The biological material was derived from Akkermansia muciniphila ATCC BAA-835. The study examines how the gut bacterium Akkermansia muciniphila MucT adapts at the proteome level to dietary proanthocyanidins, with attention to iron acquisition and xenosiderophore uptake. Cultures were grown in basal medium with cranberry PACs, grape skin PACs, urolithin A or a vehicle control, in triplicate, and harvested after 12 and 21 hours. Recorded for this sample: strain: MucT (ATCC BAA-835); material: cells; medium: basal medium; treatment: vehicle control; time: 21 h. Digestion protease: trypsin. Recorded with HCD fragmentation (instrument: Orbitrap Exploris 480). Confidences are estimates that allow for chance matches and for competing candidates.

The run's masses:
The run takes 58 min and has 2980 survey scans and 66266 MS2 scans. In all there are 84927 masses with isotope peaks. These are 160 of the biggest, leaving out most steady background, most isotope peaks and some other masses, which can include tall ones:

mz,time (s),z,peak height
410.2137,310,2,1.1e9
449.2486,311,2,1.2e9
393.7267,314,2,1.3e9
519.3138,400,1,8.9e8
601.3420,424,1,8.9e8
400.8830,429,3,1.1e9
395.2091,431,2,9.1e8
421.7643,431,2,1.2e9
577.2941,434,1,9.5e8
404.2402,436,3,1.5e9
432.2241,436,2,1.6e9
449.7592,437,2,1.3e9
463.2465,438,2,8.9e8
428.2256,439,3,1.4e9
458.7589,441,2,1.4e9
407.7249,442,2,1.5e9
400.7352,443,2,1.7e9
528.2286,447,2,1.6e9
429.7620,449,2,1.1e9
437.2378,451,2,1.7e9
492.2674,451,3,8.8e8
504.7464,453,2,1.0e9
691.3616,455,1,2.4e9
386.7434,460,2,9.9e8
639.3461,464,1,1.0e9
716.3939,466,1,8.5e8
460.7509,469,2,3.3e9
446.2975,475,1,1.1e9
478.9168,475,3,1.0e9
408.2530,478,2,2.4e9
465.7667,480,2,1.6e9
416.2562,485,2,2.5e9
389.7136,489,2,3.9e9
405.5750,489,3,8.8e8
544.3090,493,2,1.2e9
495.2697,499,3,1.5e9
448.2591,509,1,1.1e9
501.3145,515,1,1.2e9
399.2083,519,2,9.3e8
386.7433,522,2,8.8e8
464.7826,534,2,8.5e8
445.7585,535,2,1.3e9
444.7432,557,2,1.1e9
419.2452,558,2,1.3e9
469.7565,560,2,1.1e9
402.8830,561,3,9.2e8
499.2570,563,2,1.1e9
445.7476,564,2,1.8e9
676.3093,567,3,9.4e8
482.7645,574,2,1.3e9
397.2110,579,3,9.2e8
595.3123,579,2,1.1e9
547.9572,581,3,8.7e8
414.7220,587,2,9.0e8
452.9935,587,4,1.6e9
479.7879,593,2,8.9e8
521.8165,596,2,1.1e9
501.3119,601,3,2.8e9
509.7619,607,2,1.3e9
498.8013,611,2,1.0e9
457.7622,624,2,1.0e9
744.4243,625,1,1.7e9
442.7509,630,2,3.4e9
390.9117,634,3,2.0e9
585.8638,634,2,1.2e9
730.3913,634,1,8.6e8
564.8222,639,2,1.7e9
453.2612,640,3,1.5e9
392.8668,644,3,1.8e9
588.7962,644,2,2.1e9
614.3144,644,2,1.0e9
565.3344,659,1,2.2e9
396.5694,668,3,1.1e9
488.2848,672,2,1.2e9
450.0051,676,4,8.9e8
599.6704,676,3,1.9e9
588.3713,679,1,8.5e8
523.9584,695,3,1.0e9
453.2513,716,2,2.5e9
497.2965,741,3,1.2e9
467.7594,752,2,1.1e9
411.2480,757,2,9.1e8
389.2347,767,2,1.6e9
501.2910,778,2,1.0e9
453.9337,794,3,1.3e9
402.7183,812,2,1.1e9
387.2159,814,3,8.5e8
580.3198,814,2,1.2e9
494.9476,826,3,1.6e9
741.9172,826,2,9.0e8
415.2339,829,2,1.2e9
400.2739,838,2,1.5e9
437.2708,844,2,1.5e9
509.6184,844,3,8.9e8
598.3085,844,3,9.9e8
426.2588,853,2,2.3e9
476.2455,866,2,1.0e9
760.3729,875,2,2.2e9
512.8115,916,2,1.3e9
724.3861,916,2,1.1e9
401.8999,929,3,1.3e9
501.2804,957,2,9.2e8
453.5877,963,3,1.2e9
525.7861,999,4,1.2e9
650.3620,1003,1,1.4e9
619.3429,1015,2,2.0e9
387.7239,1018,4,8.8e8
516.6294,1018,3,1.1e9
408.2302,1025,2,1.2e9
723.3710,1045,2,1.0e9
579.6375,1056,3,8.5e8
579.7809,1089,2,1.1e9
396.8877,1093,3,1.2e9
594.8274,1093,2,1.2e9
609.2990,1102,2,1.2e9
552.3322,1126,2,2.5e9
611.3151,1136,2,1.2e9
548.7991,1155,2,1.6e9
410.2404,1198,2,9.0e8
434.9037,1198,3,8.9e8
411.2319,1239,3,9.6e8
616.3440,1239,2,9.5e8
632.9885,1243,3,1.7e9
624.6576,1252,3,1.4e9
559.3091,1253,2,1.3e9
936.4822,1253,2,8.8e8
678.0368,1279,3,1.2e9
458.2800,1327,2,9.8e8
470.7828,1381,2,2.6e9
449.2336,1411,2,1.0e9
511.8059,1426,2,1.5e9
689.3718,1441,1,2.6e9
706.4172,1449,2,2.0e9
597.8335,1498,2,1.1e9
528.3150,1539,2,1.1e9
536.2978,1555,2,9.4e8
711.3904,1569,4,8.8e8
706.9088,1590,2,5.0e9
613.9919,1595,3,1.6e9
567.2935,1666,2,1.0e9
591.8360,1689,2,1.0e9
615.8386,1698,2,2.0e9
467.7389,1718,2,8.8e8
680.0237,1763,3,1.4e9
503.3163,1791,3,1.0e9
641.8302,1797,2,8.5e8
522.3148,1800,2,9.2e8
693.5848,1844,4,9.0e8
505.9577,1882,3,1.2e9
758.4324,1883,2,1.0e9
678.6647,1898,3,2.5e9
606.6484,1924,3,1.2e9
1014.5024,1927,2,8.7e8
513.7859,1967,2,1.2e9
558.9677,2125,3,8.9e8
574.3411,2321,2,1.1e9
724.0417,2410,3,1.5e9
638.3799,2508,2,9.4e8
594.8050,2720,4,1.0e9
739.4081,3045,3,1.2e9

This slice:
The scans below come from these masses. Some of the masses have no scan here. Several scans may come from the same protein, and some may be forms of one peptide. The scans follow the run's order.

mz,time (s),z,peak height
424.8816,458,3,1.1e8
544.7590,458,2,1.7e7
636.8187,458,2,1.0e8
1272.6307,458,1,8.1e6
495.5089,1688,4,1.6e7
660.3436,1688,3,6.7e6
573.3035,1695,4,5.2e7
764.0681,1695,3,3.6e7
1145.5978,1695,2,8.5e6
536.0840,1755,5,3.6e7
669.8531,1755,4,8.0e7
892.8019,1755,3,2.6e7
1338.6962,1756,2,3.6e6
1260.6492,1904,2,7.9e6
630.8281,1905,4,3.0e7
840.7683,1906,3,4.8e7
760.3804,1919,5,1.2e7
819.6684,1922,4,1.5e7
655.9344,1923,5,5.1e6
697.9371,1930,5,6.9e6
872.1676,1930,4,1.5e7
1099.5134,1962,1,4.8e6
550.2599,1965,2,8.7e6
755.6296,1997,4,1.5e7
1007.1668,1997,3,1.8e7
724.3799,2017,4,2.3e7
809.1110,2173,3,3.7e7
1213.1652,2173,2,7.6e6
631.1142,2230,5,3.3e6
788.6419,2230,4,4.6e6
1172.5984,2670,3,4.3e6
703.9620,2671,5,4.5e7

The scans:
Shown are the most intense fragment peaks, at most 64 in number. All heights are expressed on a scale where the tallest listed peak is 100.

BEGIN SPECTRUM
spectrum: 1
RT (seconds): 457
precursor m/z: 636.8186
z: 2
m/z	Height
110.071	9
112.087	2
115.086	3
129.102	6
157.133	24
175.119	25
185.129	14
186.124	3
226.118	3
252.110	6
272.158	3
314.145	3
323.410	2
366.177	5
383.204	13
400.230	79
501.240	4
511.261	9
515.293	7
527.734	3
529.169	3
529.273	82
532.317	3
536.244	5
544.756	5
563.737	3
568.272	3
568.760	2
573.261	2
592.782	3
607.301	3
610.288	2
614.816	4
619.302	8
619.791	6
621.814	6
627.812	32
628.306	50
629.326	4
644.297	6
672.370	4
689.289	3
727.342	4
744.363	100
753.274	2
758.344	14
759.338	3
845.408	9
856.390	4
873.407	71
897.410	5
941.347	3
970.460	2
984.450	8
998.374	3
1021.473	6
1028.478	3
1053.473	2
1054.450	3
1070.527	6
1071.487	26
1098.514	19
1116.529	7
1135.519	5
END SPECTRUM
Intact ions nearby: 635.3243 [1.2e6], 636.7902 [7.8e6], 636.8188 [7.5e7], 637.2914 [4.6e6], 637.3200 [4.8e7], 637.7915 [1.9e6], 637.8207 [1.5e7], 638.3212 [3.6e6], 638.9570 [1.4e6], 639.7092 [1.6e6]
Annotated peaks:
175.12 → y1
400.23 → y3
529.27 → y4
644.30 → y5
758.34 → y6
501.24 → y8++
544.76 → y9++
185.13 → b2
272.16 → b3
515.29 → b5
744.36 → b7
873.41 → b8
970.46 → b9
1098.51 → b10
383.20 → y3-NH3
511.26 → y4-H2O
897.41 → y7-NH3
984.45 → y8-NH3
1071.49 → y9-NH3
536.24 → y9-NH3++
592.78 → y10-NH3++
727.34 → b7-NH3
157.13 → a2
845.41 → a8
1070.53 → a10
627.81 → precursor-H2O++
628.31 → precursor-NH3++
226.12 → internal PQ
112.09 → imm R-NH3
Leading candidate: ALSSRNDEPQR
Match confidence: 0.99
Alternatives: -
Another precursor seems to contribute: HNCHNFGMGKK (2+, m/z 636.79): b2 252.11, b8 941.35, b9 998.37, y9 1021.47, y10 1135.52

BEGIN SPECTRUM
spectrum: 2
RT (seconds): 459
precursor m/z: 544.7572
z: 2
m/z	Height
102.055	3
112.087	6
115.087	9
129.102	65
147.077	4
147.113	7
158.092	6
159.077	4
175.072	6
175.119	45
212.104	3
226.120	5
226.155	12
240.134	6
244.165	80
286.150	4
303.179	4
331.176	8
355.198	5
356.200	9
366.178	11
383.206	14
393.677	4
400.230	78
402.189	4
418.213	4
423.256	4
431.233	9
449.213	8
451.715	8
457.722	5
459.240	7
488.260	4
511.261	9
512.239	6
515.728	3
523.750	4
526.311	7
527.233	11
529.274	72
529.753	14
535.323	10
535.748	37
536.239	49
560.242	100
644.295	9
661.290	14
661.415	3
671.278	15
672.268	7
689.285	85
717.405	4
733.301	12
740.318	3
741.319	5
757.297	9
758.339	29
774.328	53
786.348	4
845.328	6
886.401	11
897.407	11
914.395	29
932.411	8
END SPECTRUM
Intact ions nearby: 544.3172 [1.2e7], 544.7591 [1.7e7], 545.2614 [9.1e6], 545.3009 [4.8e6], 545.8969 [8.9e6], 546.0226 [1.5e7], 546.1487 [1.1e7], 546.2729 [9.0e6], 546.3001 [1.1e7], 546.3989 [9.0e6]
Relative to scan 1, this peptide measures about 184.12 Da lighter. The two peak together, so the shorter may have broken off the longer in the ion source. The peaks in common include that scan's y1, y3, y4, y5 and y6. Moved by the same mass: that scan's b5 to 331.18 (b3 here), b7 to 560.24 (b5 here), b8 to 689.29 (b6 here), b9 to 786.35 (b7 here), b10 to 914.40 (b8 here).
Annotated peaks:
175.12 → y1
303.18 → y2
400.23 → y3
529.27 → y4
644.30 → y5
758.34 → y6
457.72 → y7++
175.07 → b2
331.18 → b3
560.24 → b5
689.29 → b6
786.35 → b7
393.68 → b7++
914.40 → b8
158.09 → y1-NH3
286.15 → y2-NH3
383.21 → y3-NH3
511.26 → y4-H2O
512.24 → y4-NH3
740.32 → y6-H2O
741.32 → y6-NH3
897.41 → y7-NH3
449.21 → y7-NH3++
671.28 → b6-H2O
672.27 → b6-NH3
147.08 → a2
661.29 → a6
886.40 → a8
535.75 → precursor-H2O++
536.24 → precursor-NH3++
226.12 → internal PQ
102.06 → imm E
112.09 → imm R-NH3
Leading candidate: SSRNDEPQR
Match confidence: 0.99
Alternatives: -

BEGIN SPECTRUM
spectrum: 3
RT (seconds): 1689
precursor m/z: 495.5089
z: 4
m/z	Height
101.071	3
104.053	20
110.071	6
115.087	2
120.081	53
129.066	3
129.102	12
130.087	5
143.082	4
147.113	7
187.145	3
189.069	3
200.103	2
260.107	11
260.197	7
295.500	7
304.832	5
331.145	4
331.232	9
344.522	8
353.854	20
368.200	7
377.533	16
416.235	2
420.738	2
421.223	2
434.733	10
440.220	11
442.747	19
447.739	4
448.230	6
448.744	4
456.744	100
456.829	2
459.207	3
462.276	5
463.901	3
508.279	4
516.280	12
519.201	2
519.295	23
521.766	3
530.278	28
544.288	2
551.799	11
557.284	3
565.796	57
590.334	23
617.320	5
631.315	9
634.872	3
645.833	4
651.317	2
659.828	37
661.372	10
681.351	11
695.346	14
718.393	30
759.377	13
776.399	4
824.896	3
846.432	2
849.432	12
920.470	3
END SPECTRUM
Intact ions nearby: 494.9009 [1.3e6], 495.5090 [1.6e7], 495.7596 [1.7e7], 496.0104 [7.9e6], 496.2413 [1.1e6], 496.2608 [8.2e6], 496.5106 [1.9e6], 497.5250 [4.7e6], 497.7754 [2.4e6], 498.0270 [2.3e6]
Annotated peaks:
147.11 → y1
260.20 → y2
331.23 → y3
462.28 → y4
519.30 → y5
590.33 → y6
661.37 → y7
718.39 → y8
849.43 → y9
920.47 → y10
456.74 → b7++
304.83 → b7+++
530.28 → b8++
353.85 → b8+++
565.80 → b9++
377.53 → b9+++
631.32 → b10++
659.83 → b11++
440.22 → b11+++
695.35 → b12++
463.90 → b12+++
759.38 → b14++
824.90 → b15++
129.10 → y1-H2O
130.09 → y1-NH3
120.08 → b2-NH3++
447.74 → b7-H2O++
448.23 → b7-NH3++
521.77 → b8-NH3++
557.28 → b9-NH3++
651.32 → b11-NH3++
101.07 → internal GA-CO
115.09 → internal AA-CO
129.07 → internal GA
143.08 → internal AA
189.07 → internal MG
200.10 → internal GAA
260.11 → internal AMG
331.15 → internal AMGA
104.05 → imm M
110.07 → imm H
Leading candidate: RVDRFTHFAMGAAGMALK
Match confidence: 0.99
Alternatives: -

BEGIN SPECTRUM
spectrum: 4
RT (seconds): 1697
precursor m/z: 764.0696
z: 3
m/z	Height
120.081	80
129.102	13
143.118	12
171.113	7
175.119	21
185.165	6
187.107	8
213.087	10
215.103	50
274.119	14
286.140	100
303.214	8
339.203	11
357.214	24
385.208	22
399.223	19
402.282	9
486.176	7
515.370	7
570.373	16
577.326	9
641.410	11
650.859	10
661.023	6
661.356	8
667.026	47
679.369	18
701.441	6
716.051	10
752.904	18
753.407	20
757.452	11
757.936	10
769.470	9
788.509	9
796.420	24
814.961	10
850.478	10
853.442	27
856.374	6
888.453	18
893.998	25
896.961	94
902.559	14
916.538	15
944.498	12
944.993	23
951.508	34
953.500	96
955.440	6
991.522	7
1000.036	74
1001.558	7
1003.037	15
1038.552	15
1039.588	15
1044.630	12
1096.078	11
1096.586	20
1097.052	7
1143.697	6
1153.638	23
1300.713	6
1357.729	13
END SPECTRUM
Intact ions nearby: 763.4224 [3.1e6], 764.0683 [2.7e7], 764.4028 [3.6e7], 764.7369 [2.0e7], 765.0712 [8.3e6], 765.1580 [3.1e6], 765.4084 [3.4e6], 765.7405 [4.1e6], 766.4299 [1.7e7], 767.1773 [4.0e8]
Annotated peaks:
175.12 → y1
303.21 → y2
402.28 → y3
515.37 → y4
1153.64 → y11
577.33 → y11++
1300.71 → y12
650.86 → y12++
1357.73 → y13
679.37 → y13++
752.90 → y14++
796.42 → y15++
853.44 → y16++
896.96 → y17++
953.50 → y18++
1003.04 → y19++
1038.55 → y20++
215.10 → b2
286.14 → b3
385.21 → b4
944.50 → y18-H2O++
944.99 → y18-NH3++
187.11 → a2
357.21 → a4
143.12 → internal AV-CO
171.11 → internal AV
399.22 → internal DAVL
120.08 → imm F
753.41 → y14++ isotope
Leading candidate: VDAVLSNSFGFGGHNSSVIVKR
Match confidence: 0.99
Alternatives: -
Another precursor seems to contribute: GSFPDSADLQEVKFQAPVKAR (3+, m/z 764.07): y5 570.37, y6 641.41, y7 769.47, y8 916.54, y9 1044.63, y10 1143.70

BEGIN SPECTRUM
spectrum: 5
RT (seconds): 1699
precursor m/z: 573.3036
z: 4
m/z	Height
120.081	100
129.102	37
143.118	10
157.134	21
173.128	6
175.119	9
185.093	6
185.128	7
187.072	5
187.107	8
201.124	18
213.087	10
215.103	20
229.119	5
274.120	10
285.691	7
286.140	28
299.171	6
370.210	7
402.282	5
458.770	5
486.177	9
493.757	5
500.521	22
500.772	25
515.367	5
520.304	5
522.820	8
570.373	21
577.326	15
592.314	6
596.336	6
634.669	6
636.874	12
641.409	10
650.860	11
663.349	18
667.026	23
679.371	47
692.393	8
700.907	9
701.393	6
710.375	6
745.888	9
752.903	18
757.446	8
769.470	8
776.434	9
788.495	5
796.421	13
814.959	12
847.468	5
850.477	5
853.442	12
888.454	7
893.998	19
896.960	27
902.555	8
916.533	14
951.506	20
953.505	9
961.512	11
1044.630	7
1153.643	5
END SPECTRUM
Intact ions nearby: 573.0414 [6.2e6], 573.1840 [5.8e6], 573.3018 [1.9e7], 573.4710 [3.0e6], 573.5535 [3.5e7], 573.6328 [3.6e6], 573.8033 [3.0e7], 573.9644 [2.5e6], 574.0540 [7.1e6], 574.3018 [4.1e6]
Same neutral mass as scan 4, in a different charge state and at about the same time. The peaks in common include scan 4's y11++, y12++, y13++, y14++, y15++, y16++, y17++ and y18++.
Annotated peaks:
175.12 → y1
402.28 → y3
515.37 → y4
788.50 → y7
520.30 → y9++
1153.64 → y11
577.33 → y11++
650.86 → y12++
679.37 → y13++
752.90 → y14++
796.42 → y15++
853.44 → y16++
896.96 → y17++
953.51 → y18++
215.10 → b2
286.14 → b3
187.11 → a2
173.13 → internal LS-CO
187.07 → internal DA
201.12 → internal LS
120.08 → imm F
Leading candidate: VDAVLSNSFGFGGHNSSVIVKR
Match confidence: 0.99
Alternatives: -
Another precursor seems to contribute: AINAIAASMGVK (2+, m/z 573.33): b2 185.13, b3 299.17, b4 370.21, y6 592.31, y7 663.35, y8 776.43, y9 847.47, y10 961.51

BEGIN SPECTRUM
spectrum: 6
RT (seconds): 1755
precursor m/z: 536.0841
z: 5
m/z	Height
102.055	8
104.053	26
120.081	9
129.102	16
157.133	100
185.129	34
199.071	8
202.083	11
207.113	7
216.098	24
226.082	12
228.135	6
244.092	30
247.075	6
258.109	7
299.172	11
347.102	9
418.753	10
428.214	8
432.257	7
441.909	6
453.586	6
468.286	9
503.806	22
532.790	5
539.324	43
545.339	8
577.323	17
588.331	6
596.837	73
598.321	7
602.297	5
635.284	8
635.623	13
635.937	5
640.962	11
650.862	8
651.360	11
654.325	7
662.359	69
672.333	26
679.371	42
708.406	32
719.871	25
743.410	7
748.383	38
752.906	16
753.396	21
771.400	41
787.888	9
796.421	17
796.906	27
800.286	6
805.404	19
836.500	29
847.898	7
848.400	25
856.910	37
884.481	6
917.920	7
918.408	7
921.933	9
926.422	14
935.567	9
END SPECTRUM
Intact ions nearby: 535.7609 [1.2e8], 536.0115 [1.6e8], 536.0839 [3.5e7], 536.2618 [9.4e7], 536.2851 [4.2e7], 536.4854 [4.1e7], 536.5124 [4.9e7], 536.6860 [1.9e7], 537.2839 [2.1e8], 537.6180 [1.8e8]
Compared with scan 4, the neutral mass is about 386.20 Da heavier. The peaks in common include scan 4's y11++, y12++, y13++, y14++ and y15++. Shifted by that mass: that scan's b3 to 672.33 (b6 here), b4 to 771.40 (b7 here).
Annotated peaks:
577.32 → y11++
650.86 → y12++
679.37 → y13++
752.91 → y14++
796.42 → y15++
672.33 → b6
771.40 → b7
884.48 → b8
654.33 → b6-H2O
753.40 → b7-H2O
102.06 → a1
743.41 → a7
120.08 → imm F
651.36 → y12++ isotope
Leading candidate: ETRVDAVLSNSFGFGGHNSSVIVKR
Match confidence: 0.90
Alternatives: -
Another precursor seems to contribute: ALNECNGDMDAAVKYLREK (4+, m/z 535.76): b2 185.13, b3 299.17, b4 428.21, y3 432.26, y4 545.34, y5 708.41, y6 836.50, y7 935.57

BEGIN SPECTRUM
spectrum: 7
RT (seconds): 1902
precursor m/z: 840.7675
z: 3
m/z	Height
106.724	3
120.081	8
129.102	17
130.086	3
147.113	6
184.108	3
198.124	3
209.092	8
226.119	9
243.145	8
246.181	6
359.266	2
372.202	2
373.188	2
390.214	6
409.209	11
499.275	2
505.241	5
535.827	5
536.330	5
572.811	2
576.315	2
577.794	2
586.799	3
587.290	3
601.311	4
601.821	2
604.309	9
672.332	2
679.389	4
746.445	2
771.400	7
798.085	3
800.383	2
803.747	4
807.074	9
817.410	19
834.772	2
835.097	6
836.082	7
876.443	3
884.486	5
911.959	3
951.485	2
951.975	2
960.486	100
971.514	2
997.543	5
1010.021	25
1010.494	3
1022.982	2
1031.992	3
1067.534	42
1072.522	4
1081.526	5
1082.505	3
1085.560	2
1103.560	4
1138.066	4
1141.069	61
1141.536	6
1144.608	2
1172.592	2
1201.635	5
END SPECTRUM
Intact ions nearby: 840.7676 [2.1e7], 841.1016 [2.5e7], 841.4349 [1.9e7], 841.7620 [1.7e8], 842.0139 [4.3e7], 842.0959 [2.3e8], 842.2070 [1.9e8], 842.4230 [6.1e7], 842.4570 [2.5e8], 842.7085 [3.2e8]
Compared with scan 6, this peptide measures about 156.10 Da lighter. Recurring here: scan 6's b6, b7 and b8. Shifted by that mass, divided by the ion's charge: scan 6's y11++ to 499.28 (y10++ here), y12++ to 572.81 (y11++ here).
Annotated peaks:
147.11 → y1
246.18 → y2
359.27 → y3
746.45 → y7
997.54 → y10
499.28 → y10++
1144.61 → y11
572.81 → y11++
1201.64 → y12
672.33 → b6
771.40 → b7
884.49 → b8
971.51 → b9
1085.56 → b10
1172.59 → b11
586.80 → b11++
1031.99 → b20++
1081.53 → b21++
1138.07 → b22++
129.10 → y1-H2O
130.09 → y1-NH3
577.79 → b11-H2O++
1022.98 → b20-H2O++
1072.52 → b21-H2O++
834.77 → precursor-H2O+++
835.10 → precursor-NH3+++
120.08 → imm F
Leading candidate: ETRVDAVLSNSFGFGGHNSSVIVK
Match confidence: 0.99
Alternatives: -

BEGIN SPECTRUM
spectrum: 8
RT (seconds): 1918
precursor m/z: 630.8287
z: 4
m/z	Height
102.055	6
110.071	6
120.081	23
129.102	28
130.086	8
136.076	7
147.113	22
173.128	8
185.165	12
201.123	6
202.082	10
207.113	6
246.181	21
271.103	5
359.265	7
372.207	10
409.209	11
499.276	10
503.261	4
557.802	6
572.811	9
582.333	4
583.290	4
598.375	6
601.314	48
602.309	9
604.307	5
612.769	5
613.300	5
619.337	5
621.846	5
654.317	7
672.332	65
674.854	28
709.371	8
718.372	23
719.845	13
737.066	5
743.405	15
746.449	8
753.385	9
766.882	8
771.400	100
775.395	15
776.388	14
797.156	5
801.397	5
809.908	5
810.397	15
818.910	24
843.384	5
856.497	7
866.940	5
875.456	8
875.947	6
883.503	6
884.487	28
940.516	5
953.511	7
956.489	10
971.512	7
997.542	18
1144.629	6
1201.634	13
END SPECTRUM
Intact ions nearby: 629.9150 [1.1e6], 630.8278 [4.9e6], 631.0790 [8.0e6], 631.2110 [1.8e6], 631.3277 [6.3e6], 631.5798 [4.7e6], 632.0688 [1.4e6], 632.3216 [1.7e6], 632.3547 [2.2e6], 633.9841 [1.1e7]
Same neutral mass as scan 7, in a different charge state and at about the same time. Shared peaks include that scan's y1, y2, y3, y7, y10, y10++, y11++ and y12.
Annotated peaks:
147.11 → y1
246.18 → y2
359.27 → y3
746.45 → y7
883.50 → y8
940.52 → y9
997.54 → y10
499.28 → y10++
572.81 → y11++
1201.63 → y12
601.31 → y12++
674.85 → y13++
718.37 → y14++
775.40 → y15++
818.91 → y16++
875.46 → y17++
672.33 → b6
771.40 → b7
884.49 → b8
971.51 → b9
129.10 → y1-H2O
130.09 → y1-NH3
709.37 → y14-H2O++
766.88 → y15-NH3++
809.91 → y16-H2O++
866.94 → y17-NH3++
583.29 → b5-H2O
654.32 → b6-H2O
753.39 → b7-H2O
953.51 → b9-H2O
810.40 → b16-H2O++
102.06 → a1
743.41 → a7
173.13 → internal LS-CO
201.12 → internal LS
202.08 → internal SN
110.07 → imm H
120.08 → imm F
Leading candidate: ETRVDAVLSNSFGFGGHNSSVIVK
Match confidence: 0.99
Alternatives: -

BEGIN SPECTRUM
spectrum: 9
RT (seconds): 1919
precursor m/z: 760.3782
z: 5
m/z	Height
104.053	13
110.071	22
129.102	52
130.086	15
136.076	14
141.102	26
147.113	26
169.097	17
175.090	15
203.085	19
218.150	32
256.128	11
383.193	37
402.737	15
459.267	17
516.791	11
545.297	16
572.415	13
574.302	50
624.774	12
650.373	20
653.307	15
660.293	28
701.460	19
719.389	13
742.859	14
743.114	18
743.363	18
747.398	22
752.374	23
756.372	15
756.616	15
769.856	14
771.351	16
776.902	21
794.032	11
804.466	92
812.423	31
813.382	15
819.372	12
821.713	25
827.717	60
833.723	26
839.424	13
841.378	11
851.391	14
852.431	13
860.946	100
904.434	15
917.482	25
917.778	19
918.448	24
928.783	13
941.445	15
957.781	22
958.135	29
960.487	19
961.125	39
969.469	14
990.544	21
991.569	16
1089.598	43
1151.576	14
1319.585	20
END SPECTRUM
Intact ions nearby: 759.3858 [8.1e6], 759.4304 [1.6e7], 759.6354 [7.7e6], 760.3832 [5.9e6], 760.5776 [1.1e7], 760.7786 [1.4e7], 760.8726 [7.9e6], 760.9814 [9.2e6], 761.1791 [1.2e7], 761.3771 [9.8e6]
Annotated peaks:
147.11 → y1
572.42 → y5
701.46 → y6
804.47 → y7
402.74 → y7++
516.79 → y9++
1089.60 → y10
545.30 → y10++
650.37 → y12++
203.09 → b2
653.31 → b6
841.38 → b8
969.47 → b9
769.86 → b14++
851.39 → b15++
833.72 → b23+++
961.13 → b27+++
129.10 → y1-H2O
130.09 → y1-NH3
175.09 → a2
813.38 → a8
383.19 → internal PLGD
104.05 → imm M
110.07 → imm H
136.08 → imm Y
Leading candidate: MALEHAGMKPEDIDYVNTHGTSTPLGDICEIKAIK
Match confidence: 0.90
Alternatives: -

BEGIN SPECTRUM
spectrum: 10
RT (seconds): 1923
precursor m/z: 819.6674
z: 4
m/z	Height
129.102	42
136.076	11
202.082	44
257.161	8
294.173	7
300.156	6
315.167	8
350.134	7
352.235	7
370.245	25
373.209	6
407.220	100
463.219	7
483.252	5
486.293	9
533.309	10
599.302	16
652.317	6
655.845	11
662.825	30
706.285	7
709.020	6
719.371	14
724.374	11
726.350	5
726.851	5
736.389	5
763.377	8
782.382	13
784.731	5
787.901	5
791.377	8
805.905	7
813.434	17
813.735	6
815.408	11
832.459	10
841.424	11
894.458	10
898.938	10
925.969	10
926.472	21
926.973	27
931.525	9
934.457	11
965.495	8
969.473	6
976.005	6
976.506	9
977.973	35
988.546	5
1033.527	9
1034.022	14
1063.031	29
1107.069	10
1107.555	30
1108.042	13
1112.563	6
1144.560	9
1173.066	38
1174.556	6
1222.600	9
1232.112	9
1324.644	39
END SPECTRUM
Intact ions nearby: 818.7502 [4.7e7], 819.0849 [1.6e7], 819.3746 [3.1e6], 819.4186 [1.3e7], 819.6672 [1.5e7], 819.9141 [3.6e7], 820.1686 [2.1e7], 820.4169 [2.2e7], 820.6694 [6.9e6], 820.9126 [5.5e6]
Annotated peaks:
294.17 → y6++
813.43 → y8
407.22 → y8++
599.30 → y12++
655.85 → y13++
724.37 → y14++
483.25 → y14+++
805.91 → y15++
841.42 → y16++
898.94 → y17++
934.46 → y18++
977.97 → y19++
652.32 → y19+++
1063.03 → y21++
709.02 → y21+++
1144.56 → y22++
763.38 → y22+++
1173.07 → y23++
782.38 → y23+++
1222.60 → y24++
815.41 → y24+++
969.47 → y28+++
257.16 → b3
370.25 → b4
533.31 → b5
719.37 → b7
832.46 → b8
931.53 → b9
988.55 → b10
1232.11 → b24++
352.24 → b4-H2O
300.16 → internal GEL
350.13 → internal YGE
463.22 → internal IYGE
136.08 → imm Y
Leading candidate: GAKIYGELVGYGISADAYHLTAPDPEGRGAAR
Match confidence: 0.99
Alternatives: -
Another precursor seems to contribute: SNIPDFASASYPEIK (2+, m/z 819.91): b2 202.08, b3 315.17, y4 486.29, y6 736.39, y8 894.46, y9 965.50, y10 1112.56, y12 1324.64

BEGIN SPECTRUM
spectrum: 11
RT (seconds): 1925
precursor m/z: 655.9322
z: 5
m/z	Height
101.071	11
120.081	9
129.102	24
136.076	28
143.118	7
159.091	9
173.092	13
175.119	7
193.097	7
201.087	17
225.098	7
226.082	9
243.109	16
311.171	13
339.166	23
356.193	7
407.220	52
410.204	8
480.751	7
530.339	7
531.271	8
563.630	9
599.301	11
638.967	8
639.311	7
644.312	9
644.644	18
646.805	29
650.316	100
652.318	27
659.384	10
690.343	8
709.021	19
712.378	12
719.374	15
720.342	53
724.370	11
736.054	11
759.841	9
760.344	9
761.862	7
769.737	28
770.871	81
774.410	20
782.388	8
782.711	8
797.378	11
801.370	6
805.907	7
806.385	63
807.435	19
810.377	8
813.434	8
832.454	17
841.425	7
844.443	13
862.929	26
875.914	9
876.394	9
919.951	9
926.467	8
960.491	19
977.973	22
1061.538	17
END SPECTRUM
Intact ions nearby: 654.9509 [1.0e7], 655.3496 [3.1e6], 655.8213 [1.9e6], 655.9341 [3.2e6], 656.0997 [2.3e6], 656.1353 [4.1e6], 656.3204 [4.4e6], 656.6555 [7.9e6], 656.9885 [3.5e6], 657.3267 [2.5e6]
Same neutral mass as scan 10, in a different charge state and at about the same time. The peaks in common include that scan's y12++, y14++, y15++, y16++, y19++, y19+++, y21+++ and y23+++.
Annotated peaks:
175.12 → y1
813.43 → y8
407.22 → y8++
599.30 → y12++
724.37 → y14++
805.91 → y15++
841.43 → y16++
977.97 → y19++
652.32 → y19+++
709.02 → y21+++
782.39 → y23+++
719.37 → b7
832.45 → b8
120.08 → b3-H2O++
101.07 → a2
136.08 → imm Y
Leading candidate: GAKIYGELVGYGISADAYHLTAPDPEGRGAAR
Match confidence: 0.90
Alternatives: -
Another precursor seems to contribute: QNLATFCQTWDEKQVR (3+, m/z 656.32): b2 243.11, b3 356.19, y4 530.34, y5 659.38, y6 774.41, y7 960.49, y8 1061.54

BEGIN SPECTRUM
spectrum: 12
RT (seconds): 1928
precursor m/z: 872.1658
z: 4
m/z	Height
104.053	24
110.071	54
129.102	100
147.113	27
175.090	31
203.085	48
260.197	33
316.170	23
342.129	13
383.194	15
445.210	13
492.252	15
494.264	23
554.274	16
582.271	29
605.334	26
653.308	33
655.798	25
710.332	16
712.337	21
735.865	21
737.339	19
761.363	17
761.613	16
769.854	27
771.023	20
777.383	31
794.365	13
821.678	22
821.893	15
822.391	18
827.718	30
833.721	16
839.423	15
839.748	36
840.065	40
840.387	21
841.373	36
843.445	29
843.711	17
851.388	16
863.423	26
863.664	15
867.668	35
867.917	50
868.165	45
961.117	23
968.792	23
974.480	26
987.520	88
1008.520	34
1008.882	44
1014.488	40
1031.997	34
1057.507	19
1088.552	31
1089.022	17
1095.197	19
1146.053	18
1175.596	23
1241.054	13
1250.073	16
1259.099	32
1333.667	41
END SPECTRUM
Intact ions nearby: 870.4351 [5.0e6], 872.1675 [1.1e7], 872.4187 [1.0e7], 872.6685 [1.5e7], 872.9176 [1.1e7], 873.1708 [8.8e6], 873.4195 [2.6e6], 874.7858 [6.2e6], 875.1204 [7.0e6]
Relative to scan 9, this peptide measures about 312.22 Da lighter. Shared peaks include that scan's b2, b6, b8, b14++, b15++, b23+++, b27+++ and y1. Moved by the same mass, divided by the ion's charge: that scan's y5 to 260.20 (y2 here), y7 to 492.25 (y4 here), y10 to 777.38 (y7 here), y12++ to 494.26 (y9++ here).
Annotated peaks:
147.11 → y1
260.20 → y2
492.25 → y4
605.33 → y5
777.38 → y7
987.52 → y9
494.26 → y9++
1175.60 → y11
1333.67 → y13
735.87 → y14++
974.48 → y18++
1032.00 → y19++
1146.05 → y21++
1259.10 → y23++
968.79 → y27+++
1014.49 → y28+++
1057.51 → y29+++
1095.20 → y30+++
203.09 → b2
316.17 → b3
445.21 → b4
582.27 → b5
653.31 → b6
710.33 → b7
841.37 → b8
655.80 → b12++
712.34 → b13++
769.85 → b14++
851.39 → b15++
737.34 → b20+++
771.02 → b21+++
1250.07 → b23++
833.72 → b23+++
961.12 → b27+++
129.10 → y1-H2O
1241.05 → b23-H2O++
175.09 → a2
554.27 → a5
867.67 → precursor-H2O++++
867.92 → precursor-NH3++++
342.13 → internal PED
383.19 → internal PLGD
104.05 → imm M
110.07 → imm H
868.17 → precursor-NH3++++ isotope
Leading candidate: MALEHAGMKPEDIDYVNTHGTSTPLGDICEIK
Match confidence: 0.99
Alternatives: -

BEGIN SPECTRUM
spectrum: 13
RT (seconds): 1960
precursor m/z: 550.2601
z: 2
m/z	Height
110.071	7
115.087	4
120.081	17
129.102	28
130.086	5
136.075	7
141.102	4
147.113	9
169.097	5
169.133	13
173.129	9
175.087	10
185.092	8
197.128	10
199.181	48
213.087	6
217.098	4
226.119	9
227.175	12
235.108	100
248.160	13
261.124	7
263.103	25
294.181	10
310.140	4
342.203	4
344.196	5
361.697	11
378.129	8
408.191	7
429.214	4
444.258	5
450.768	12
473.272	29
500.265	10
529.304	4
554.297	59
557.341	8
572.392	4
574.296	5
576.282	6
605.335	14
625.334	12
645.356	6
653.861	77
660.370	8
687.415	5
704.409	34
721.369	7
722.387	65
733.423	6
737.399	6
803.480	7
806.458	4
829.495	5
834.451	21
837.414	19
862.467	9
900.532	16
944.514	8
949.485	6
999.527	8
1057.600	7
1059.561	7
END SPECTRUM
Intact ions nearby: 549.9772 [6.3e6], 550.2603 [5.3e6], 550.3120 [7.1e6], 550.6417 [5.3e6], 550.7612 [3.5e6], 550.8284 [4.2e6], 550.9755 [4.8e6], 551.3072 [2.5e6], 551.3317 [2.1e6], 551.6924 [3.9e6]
Annotated peaks:
147.11 → y1
294.18 → y2
554.30 → y4
625.33 → y5
722.39 → y6
361.70 → y6++
837.41 → y7
263.10 → b2
378.13 → b3
129.10 → y1-H2O
130.09 → y1-NH3
235.11 → a2
408.19 → internal PYF
429.21 → internal PAPY
576.28 → internal PAPYF
120.08 → imm F
136.08 → imm Y
Leading candidate: DFDPAPYFK
Match confidence: 0.99
Alternatives: -
Another precursor seems to contribute: LLDPPLHEFLPQTK (3+, m/z 549.98): b2 227.18, y2 248.16, b3 342.20, y4 473.27, y6 733.42, y7 862.47, y8 999.53

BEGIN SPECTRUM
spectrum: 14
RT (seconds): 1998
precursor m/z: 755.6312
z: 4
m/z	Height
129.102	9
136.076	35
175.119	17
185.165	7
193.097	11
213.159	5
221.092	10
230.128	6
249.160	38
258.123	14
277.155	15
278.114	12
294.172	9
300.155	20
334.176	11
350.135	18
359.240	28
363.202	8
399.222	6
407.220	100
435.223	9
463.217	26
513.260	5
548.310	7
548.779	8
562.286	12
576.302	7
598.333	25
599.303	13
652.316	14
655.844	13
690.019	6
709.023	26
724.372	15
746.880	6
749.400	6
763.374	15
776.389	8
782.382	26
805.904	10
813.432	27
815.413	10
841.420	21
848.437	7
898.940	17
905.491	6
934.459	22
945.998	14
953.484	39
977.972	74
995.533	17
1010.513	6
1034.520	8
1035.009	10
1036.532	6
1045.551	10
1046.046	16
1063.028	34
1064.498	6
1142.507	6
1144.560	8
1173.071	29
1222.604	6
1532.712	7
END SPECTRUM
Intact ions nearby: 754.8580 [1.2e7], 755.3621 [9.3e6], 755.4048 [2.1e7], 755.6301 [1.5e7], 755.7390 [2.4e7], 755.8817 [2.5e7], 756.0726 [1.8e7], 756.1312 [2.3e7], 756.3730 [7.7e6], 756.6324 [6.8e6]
Compared with scan 11, the neutral mass is about 256.13 Da lighter. The peaks in common include scan 11's y12++, y14++, y15++, y16++, y19++, y19+++, y21+++ and y23+++.
Annotated peaks:
175.12 → y1
294.17 → y6++
813.43 → y8
407.22 → y8++
513.26 → y10++
548.78 → y11++
599.30 → y12++
655.84 → y13++
724.37 → y14++
805.90 → y15++
841.42 → y16++
898.94 → y17++
934.46 → y18++
977.97 → y19++
652.32 → y19+++
1034.52 → y20++
690.02 → y20+++
1063.03 → y21++
709.02 → y21+++
1144.56 → y22++
763.37 → y22+++
1173.07 → y23++
782.38 → y23+++
1222.60 → y24++
815.41 → y24+++
277.16 → b2
334.18 → b3
463.22 → b4
576.30 → b5
953.48 → b18-H2O++
249.16 → a2
435.22 → a4
548.31 → a5
185.17 → internal LV-CO
193.10 → internal YG-CO
213.16 → internal LV
221.09 → internal YG
278.11 → internal GYG
300.16 → internal GEL
350.14 → internal YGE
399.22 → internal GELV
136.08 → imm Y
Leading candidate: IYGELVGYGISADAYHLTAPDPEGRGAAR
Match confidence: 0.99
Alternatives: -

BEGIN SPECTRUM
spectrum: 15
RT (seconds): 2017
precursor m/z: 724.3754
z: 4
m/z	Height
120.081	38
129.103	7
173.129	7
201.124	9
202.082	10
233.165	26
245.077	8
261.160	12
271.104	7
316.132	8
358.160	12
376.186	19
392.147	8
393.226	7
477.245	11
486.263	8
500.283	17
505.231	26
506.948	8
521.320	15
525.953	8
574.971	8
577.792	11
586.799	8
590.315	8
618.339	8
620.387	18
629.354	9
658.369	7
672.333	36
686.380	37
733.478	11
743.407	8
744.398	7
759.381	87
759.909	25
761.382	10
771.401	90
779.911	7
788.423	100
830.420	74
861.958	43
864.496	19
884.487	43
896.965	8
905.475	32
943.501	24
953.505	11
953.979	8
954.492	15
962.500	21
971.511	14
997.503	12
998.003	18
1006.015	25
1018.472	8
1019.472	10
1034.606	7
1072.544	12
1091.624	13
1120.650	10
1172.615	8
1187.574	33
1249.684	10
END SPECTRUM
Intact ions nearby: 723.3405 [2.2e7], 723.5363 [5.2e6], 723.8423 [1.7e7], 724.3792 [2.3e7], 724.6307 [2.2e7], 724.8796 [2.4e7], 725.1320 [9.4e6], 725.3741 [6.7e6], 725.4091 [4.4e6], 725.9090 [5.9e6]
Against scan 6, this peptide measures about 218.09 Da heavier. Shared peaks include scan 6's b6, b7 and b8. Moved by the same mass, divided by the ion's charge: scan 6's y11++ to 686.38 (y13++ here), y12++ to 759.91 (y14++ here), y13++ to 788.42 (y15++ here), y14++ to 861.96 (y16++ here), y15++ to 905.48 (y17++ here).
Annotated peaks:
393.23 → y3
521.32 → y4
261.16 → y4++
620.39 → y5
733.48 → y6
1120.65 → y10
629.35 → y11++
686.38 → y13++
759.91 → y14++
506.95 → y14+++
788.42 → y15++
525.95 → y15+++
861.96 → y16++
574.97 → y16+++
905.48 → y17++
962.50 → y18++
1006.02 → y19++
486.26 → b4
672.33 → b6
771.40 → b7
884.49 → b8
971.51 → b9
586.80 → b11++
1187.57 → b23++
779.91 → y15-NH3++
896.97 → y17-NH3++
953.98 → y18-NH3++
997.50 → y19-NH3++
953.51 → b9-H2O
954.49 → b9-NH3
577.79 → b11-H2O++
743.41 → a7
173.13 → internal LS-CO
201.12 → internal LS
202.08 → internal SN
120.08 → imm F
998.00 → y19-NH3++ isotope
Leading candidate: ETRVDAVLSNSFGFGGHNSSVIVKRFA
Match confidence: 0.90
Alternatives: -

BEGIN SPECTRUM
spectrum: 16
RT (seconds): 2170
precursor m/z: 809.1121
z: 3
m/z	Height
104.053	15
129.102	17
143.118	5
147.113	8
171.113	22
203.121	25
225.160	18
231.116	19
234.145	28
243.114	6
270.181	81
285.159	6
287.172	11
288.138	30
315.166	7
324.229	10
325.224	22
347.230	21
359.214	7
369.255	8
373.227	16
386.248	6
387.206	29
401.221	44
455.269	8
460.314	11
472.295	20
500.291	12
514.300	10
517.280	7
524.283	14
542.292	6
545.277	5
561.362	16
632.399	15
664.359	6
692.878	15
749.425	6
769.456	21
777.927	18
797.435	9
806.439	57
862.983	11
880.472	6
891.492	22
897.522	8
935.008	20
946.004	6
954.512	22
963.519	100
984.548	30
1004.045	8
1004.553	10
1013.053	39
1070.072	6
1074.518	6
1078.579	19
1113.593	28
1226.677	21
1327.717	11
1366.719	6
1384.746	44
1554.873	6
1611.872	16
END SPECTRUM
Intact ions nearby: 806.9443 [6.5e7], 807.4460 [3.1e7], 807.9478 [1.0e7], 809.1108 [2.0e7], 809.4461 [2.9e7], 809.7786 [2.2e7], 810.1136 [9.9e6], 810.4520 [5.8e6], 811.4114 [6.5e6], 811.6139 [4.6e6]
Annotated peaks:
147.11 → y1
234.15 → y2
347.23 → y3
460.31 → y4
561.36 → y5
632.40 → y6
769.46 → y7
897.52 → y8
984.55 → y9
1113.59 → y10
1226.68 → y11
1327.72 → y12
664.36 → y12++
1384.75 → y13
692.88 → y13++
749.43 → y14++
777.93 → y15++
1611.87 → y16
806.44 → y16++
862.98 → y17++
891.49 → y18++
935.01 → y19++
963.52 → y20++
1013.05 → y21++
1078.58 → y22++
171.11 → b2
270.18 → b3
401.22 → b4
500.29 → b5
129.10 → y1-H2O
797.44 → y16-H2O++
954.51 → y20-H2O++
1004.05 → y21-H2O++
143.12 → a2
373.23 → a4
472.30 → a5
203.12 → internal VM-CO
231.12 → internal VM
285.16 → internal GIGG
288.14 → internal GVM
315.17 → internal GSGI
387.21 → internal GVMV
104.05 → imm M
1004.55 → y21-H2O++ isotope
Leading candidate: IGVMVGSGIGGLGTLESQHATLLSK
Match confidence: 0.99
Alternatives: -

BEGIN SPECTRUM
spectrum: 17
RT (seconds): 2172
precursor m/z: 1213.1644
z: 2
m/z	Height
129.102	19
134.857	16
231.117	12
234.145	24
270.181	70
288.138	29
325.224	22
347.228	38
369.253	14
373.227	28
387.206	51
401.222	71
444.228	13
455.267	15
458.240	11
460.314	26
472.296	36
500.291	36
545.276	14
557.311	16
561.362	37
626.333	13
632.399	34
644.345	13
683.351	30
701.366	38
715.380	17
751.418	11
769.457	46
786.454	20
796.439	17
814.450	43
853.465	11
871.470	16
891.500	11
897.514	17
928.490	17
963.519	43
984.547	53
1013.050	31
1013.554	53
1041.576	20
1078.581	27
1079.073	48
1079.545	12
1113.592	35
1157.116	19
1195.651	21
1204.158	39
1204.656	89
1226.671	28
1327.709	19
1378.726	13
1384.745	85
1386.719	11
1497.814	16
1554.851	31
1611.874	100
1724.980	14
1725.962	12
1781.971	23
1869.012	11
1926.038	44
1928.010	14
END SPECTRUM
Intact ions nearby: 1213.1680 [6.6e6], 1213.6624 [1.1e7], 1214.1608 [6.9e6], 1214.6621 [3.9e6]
The same neutral mass as scan 16, at another charge and at about the same time. Shared peaks include that scan's y10, y11, y13, y16, y18++, y20++, y21++ and y22++.
Annotated peaks:
234.15 → y2
347.23 → y3
460.31 → y4
561.36 → y5
632.40 → y6
769.46 → y7
897.51 → y8
984.55 → y9
1113.59 → y10
1226.67 → y11
1384.75 → y13
1554.85 → y15
1611.87 → y16
1781.97 → y18
891.50 → y18++
1869.01 → y19
1926.04 → y20
963.52 → y20++
1013.05 → y21++
1078.58 → y22++
270.18 → b3
401.22 → b4
500.29 → b5
557.31 → b6
644.35 → b7
701.37 → b8
814.45 → b9
871.47 → b10
928.49 → b11
1041.58 → b12
129.10 → y1-H2O
626.33 → b7-H2O
683.35 → b8-H2O
796.44 → b9-H2O
853.47 → b10-H2O
373.23 → a4
472.30 → a5
786.45 → a9
1204.16 → precursor-H2O++
1204.66 → precursor-NH3++
231.12 → internal VM
288.14 → internal GVM
387.21 → internal GVMV
1013.55 → y21++ isotope
Leading candidate: IGVMVGSGIGGLGTLESQHATLLSK
Match confidence: 0.99
Alternatives: -

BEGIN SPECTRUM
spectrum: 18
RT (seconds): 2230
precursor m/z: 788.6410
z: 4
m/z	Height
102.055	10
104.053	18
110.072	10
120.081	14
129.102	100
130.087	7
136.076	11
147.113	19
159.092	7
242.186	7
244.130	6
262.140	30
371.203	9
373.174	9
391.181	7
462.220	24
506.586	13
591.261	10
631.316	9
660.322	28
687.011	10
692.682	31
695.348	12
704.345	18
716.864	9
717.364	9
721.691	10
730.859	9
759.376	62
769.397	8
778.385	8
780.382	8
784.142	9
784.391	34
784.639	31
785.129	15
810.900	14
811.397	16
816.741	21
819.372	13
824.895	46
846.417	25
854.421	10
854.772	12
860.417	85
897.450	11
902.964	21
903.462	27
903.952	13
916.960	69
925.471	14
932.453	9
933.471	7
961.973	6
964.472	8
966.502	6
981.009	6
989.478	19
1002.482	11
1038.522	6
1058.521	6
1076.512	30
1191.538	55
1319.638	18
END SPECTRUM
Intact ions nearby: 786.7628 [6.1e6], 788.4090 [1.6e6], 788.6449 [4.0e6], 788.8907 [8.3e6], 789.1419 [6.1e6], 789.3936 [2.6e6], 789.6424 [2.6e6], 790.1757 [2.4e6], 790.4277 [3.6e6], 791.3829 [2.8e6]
Relative to scan 3, this peptide measures about 1172.53 Da heavier. Recurring here: that scan's b10++, b12++, b14++, b15++ and y1.
Annotated peaks:
147.11 → y1
262.14 → y2
391.18 → y3
462.22 → y4
591.26 → y5
704.35 → y6
819.37 → y7
932.45 → y8
989.48 → y9
1076.51 → y10
1191.54 → y11
1319.64 → y12
660.32 → y12++
716.86 → y13++
846.42 → y16++
371.20 → b3
631.32 → b10++
695.35 → b12++
730.86 → b13++
759.38 → b14++
506.59 → b14+++
824.90 → b15++
860.42 → b16++
916.96 → b17++
981.01 → b18++
1038.52 → b19++
692.68 → b19+++
721.69 → b20+++
778.39 → b22+++
816.74 → b23+++
854.42 → b24+++
897.45 → b25+++
1002.48 → b28+++
129.10 → y1-H2O
130.09 → y1-NH3
244.13 → y2-H2O
373.17 → y3-H2O
120.08 → b2-NH3++
784.14 → precursor-H2O++++
784.39 → precursor-NH3++++
242.19 → internal LK
102.06 → imm E
104.05 → imm M
110.07 → imm H
717.36 → y13++ isotope
784.64 → precursor-NH3++++ isotope
Leading candidate: RVDRFTHFAMGAAGMALKDSGLDLEAEDK
Match confidence: 0.99
Alternatives: -

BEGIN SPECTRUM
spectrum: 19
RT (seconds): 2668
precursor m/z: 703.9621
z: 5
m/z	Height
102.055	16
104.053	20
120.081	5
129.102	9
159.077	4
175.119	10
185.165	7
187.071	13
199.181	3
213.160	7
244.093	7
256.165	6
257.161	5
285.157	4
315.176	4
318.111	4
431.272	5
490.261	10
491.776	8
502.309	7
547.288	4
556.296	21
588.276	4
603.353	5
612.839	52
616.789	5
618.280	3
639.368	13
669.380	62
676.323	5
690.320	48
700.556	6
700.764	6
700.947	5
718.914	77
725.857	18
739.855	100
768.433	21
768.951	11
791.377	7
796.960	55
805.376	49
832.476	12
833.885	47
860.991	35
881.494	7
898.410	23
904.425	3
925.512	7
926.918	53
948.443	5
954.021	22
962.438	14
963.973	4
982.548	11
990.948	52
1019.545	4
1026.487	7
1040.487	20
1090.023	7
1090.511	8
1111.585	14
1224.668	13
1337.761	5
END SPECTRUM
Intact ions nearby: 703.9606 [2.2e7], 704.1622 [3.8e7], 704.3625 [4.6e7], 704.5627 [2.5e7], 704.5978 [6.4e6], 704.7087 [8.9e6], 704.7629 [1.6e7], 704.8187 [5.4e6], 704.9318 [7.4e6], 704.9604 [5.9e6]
Annotated peaks:
175.12 → y1
431.27 → y3
502.31 → y4
639.37 → y5
881.49 → y7
982.55 → y8
491.78 → y8++
1111.59 → y9
556.30 → y9++
1224.67 → y10
612.84 → y10++
1337.76 → y11
669.38 → y11++
718.91 → y12++
796.96 → y14++
832.48 → y15++
860.99 → y16++
925.51 → y17++
954.02 → y18++
1019.55 → y19++
159.08 → b2
315.18 → b3
690.32 → b6
588.28 → b10++
616.79 → b11++
739.86 → b13++
805.38 → b14++
833.89 → b15++
898.41 → b16++
926.92 → b17++
618.28 → b17+++
962.44 → b18++
990.95 → b19++
1040.49 → b20++
1090.02 → b21++
547.29 → y9-H2O++
700.56 → precursor-NH3^5
185.17 → internal VI-CO
187.07 → internal GE
213.16 → internal VI
244.09 → internal GEG
256.17 → internal GVV
257.16 → internal QK
285.16 → internal GAGV
318.11 → internal MGE
102.06 → imm E
104.05 → imm M
120.08 → imm F
Leading candidate: ASRPYDVDRDGFVMGEGAGVVILETLEHAQKR
Match confidence: 0.99
Alternatives: -

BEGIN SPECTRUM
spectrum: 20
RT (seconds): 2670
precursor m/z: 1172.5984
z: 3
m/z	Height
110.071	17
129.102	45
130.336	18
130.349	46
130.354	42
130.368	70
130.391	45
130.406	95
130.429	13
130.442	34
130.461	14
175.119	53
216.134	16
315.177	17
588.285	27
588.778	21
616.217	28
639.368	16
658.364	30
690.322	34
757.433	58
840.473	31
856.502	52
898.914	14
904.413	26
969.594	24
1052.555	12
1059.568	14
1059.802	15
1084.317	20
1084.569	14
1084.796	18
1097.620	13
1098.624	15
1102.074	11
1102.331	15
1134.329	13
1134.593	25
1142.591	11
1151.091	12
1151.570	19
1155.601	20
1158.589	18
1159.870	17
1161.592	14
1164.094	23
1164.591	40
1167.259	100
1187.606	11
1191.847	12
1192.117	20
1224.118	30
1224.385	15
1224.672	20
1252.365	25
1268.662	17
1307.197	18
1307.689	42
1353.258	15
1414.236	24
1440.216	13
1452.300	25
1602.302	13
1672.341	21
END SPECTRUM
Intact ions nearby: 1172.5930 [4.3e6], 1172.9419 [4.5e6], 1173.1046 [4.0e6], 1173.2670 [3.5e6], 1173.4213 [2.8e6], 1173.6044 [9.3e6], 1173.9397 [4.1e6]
The same neutral mass as scan 19, at another charge and at about the same time. The peaks in common include scan 19's b3, b6, y1, y5 and y10.
Annotated peaks:
175.12 → y1
639.37 → y5
1224.67 → y10
315.18 → b3
690.32 → b6
904.41 → b8
110.07 → imm H
Leading candidate: ASRPYDVDRDGFVMGEGAGVVILETLEHAQKR
Match confidence: 0.90
Alternatives: -

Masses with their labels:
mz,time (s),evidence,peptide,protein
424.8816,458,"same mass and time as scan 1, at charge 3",ALSSRNDEPQR,3-oxoacyl-[acyl-carrier-protein] synthase 2 (B2UKM8)
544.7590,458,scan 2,SSRNDEPQR,3-oxoacyl-[acyl-carrier-protein] synthase 2 (B2UKM8)
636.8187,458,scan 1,ALSSRNDEPQR,3-oxoacyl-[acyl-carrier-protein] synthase 2 (B2UKM8)
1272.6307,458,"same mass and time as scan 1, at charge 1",ALSSRNDEPQR,3-oxoacyl-[acyl-carrier-protein] synthase 2 (B2UKM8)
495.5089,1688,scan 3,RVDRFTHFAMGAAGMALK,3-oxoacyl-[acyl-carrier-protein] synthase 2 (B2UKM8)
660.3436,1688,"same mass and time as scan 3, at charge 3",RVDRFTHFAMGAAGMALK,3-oxoacyl-[acyl-carrier-protein] synthase 2 (B2UKM8)
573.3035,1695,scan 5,VDAVLSNSFGFGGHNSSVIVKR,3-oxoacyl-[acyl-carrier-protein] synthase 2 (B2UKM8)
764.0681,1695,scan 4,VDAVLSNSFGFGGHNSSVIVKR,3-oxoacyl-[acyl-carrier-protein] synthase 2 (B2UKM8)
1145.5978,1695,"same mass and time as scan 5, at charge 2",VDAVLSNSFGFGGHNSSVIVKR,3-oxoacyl-[acyl-carrier-protein] synthase 2 (B2UKM8)
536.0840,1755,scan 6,ETRVDAVLSNSFGFGGHNSSVIVKR,3-oxoacyl-[acyl-carrier-protein] synthase 2 (B2UKM8)
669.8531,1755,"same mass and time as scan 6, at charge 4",ETRVDAVLSNSFGFGGHNSSVIVKR,3-oxoacyl-[acyl-carrier-protein] synthase 2 (B2UKM8)
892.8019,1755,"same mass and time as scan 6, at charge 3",ETRVDAVLSNSFGFGGHNSSVIVKR,3-oxoacyl-[acyl-carrier-protein] synthase 2 (B2UKM8)
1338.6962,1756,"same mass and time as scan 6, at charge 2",ETRVDAVLSNSFGFGGHNSSVIVKR,3-oxoacyl-[acyl-carrier-protein] synthase 2 (B2UKM8)
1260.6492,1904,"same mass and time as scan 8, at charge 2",ETRVDAVLSNSFGFGGHNSSVIVK,3-oxoacyl-[acyl-carrier-protein] synthase 2 (B2UKM8)
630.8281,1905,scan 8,ETRVDAVLSNSFGFGGHNSSVIVK,3-oxoacyl-[acyl-carrier-protein] synthase 2 (B2UKM8)
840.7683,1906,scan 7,ETRVDAVLSNSFGFGGHNSSVIVK,3-oxoacyl-[acyl-carrier-protein] synthase 2 (B2UKM8)
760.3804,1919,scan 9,MALEHAGMKPEDIDYVNTHGTSTPLGDICEIKAIK,3-oxoacyl-[acyl-carrier-protein] synthase 2 (B2UKM8)
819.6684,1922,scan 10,GAKIYGELVGYGISADAYHLTAPDPEGRGAAR,3-oxoacyl-[acyl-carrier-protein] synthase 2 (B2UKM8)
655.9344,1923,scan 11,GAKIYGELVGYGISADAYHLTAPDPEGRGAAR,3-oxoacyl-[acyl-carrier-protein] synthase 2 (B2UKM8)
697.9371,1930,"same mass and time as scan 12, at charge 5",MALEHAGMKPEDIDYVNTHGTSTPLGDICEIK,3-oxoacyl-[acyl-carrier-protein] synthase 2 (B2UKM8)
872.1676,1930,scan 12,MALEHAGMKPEDIDYVNTHGTSTPLGDICEIK,3-oxoacyl-[acyl-carrier-protein] synthase 2 (B2UKM8)
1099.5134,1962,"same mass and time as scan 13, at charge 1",DFDPAPYFK,3-oxoacyl-[acyl-carrier-protein] synthase 2 (B2UKM8)
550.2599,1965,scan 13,DFDPAPYFK,3-oxoacyl-[acyl-carrier-protein] synthase 2 (B2UKM8)
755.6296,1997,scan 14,IYGELVGYGISADAYHLTAPDPEGRGAAR,3-oxoacyl-[acyl-carrier-protein] synthase 2 (B2UKM8)
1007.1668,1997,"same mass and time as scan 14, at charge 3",IYGELVGYGISADAYHLTAPDPEGRGAAR,3-oxoacyl-[acyl-carrier-protein] synthase 2 (B2UKM8)
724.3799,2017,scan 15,ETRVDAVLSNSFGFGGHNSSVIVKRFA,3-oxoacyl-[acyl-carrier-protein] synthase 2 (B2UKM8)
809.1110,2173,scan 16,IGVMVGSGIGGLGTLESQHATLLSK,3-oxoacyl-[acyl-carrier-protein] synthase 2 (B2UKM8)
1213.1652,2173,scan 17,IGVMVGSGIGGLGTLESQHATLLSK,3-oxoacyl-[acyl-carrier-protein] synthase 2 (B2UKM8)
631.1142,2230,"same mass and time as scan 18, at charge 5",RVDRFTHFAMGAAGMALKDSGLDLEAEDK,3-oxoacyl-[acyl-carrier-protein] synthase 2 (B2UKM8)
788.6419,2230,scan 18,RVDRFTHFAMGAAGMALKDSGLDLEAEDK,3-oxoacyl-[acyl-carrier-protein] synthase 2 (B2UKM8)
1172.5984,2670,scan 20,ASRPYDVDRDGFVMGEGAGVVILETLEHAQKR,3-oxoacyl-[acyl-carrier-protein] synthase 2 (B2UKM8)
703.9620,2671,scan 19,ASRPYDVDRDGFVMGEGAGVVILETLEHAQKR,3-oxoacyl-[acyl-carrier-protein] synthase 2 (B2UKM8)

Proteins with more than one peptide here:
- Scans 1, 2, 3, 4, 5, 6, 7, 8, 9, 10, 11, 12, 13, 14, 15, 16, 17, 18, 19 and 20: 15 peptides of 3-oxoacyl-[acyl-carrier-protein] synthase 2 (Amuc_1327, B2UKM8). These scans cover residues 56-64, 71-99, 102-126, 209-283, 287-321 and 389-415 of its 415 residues.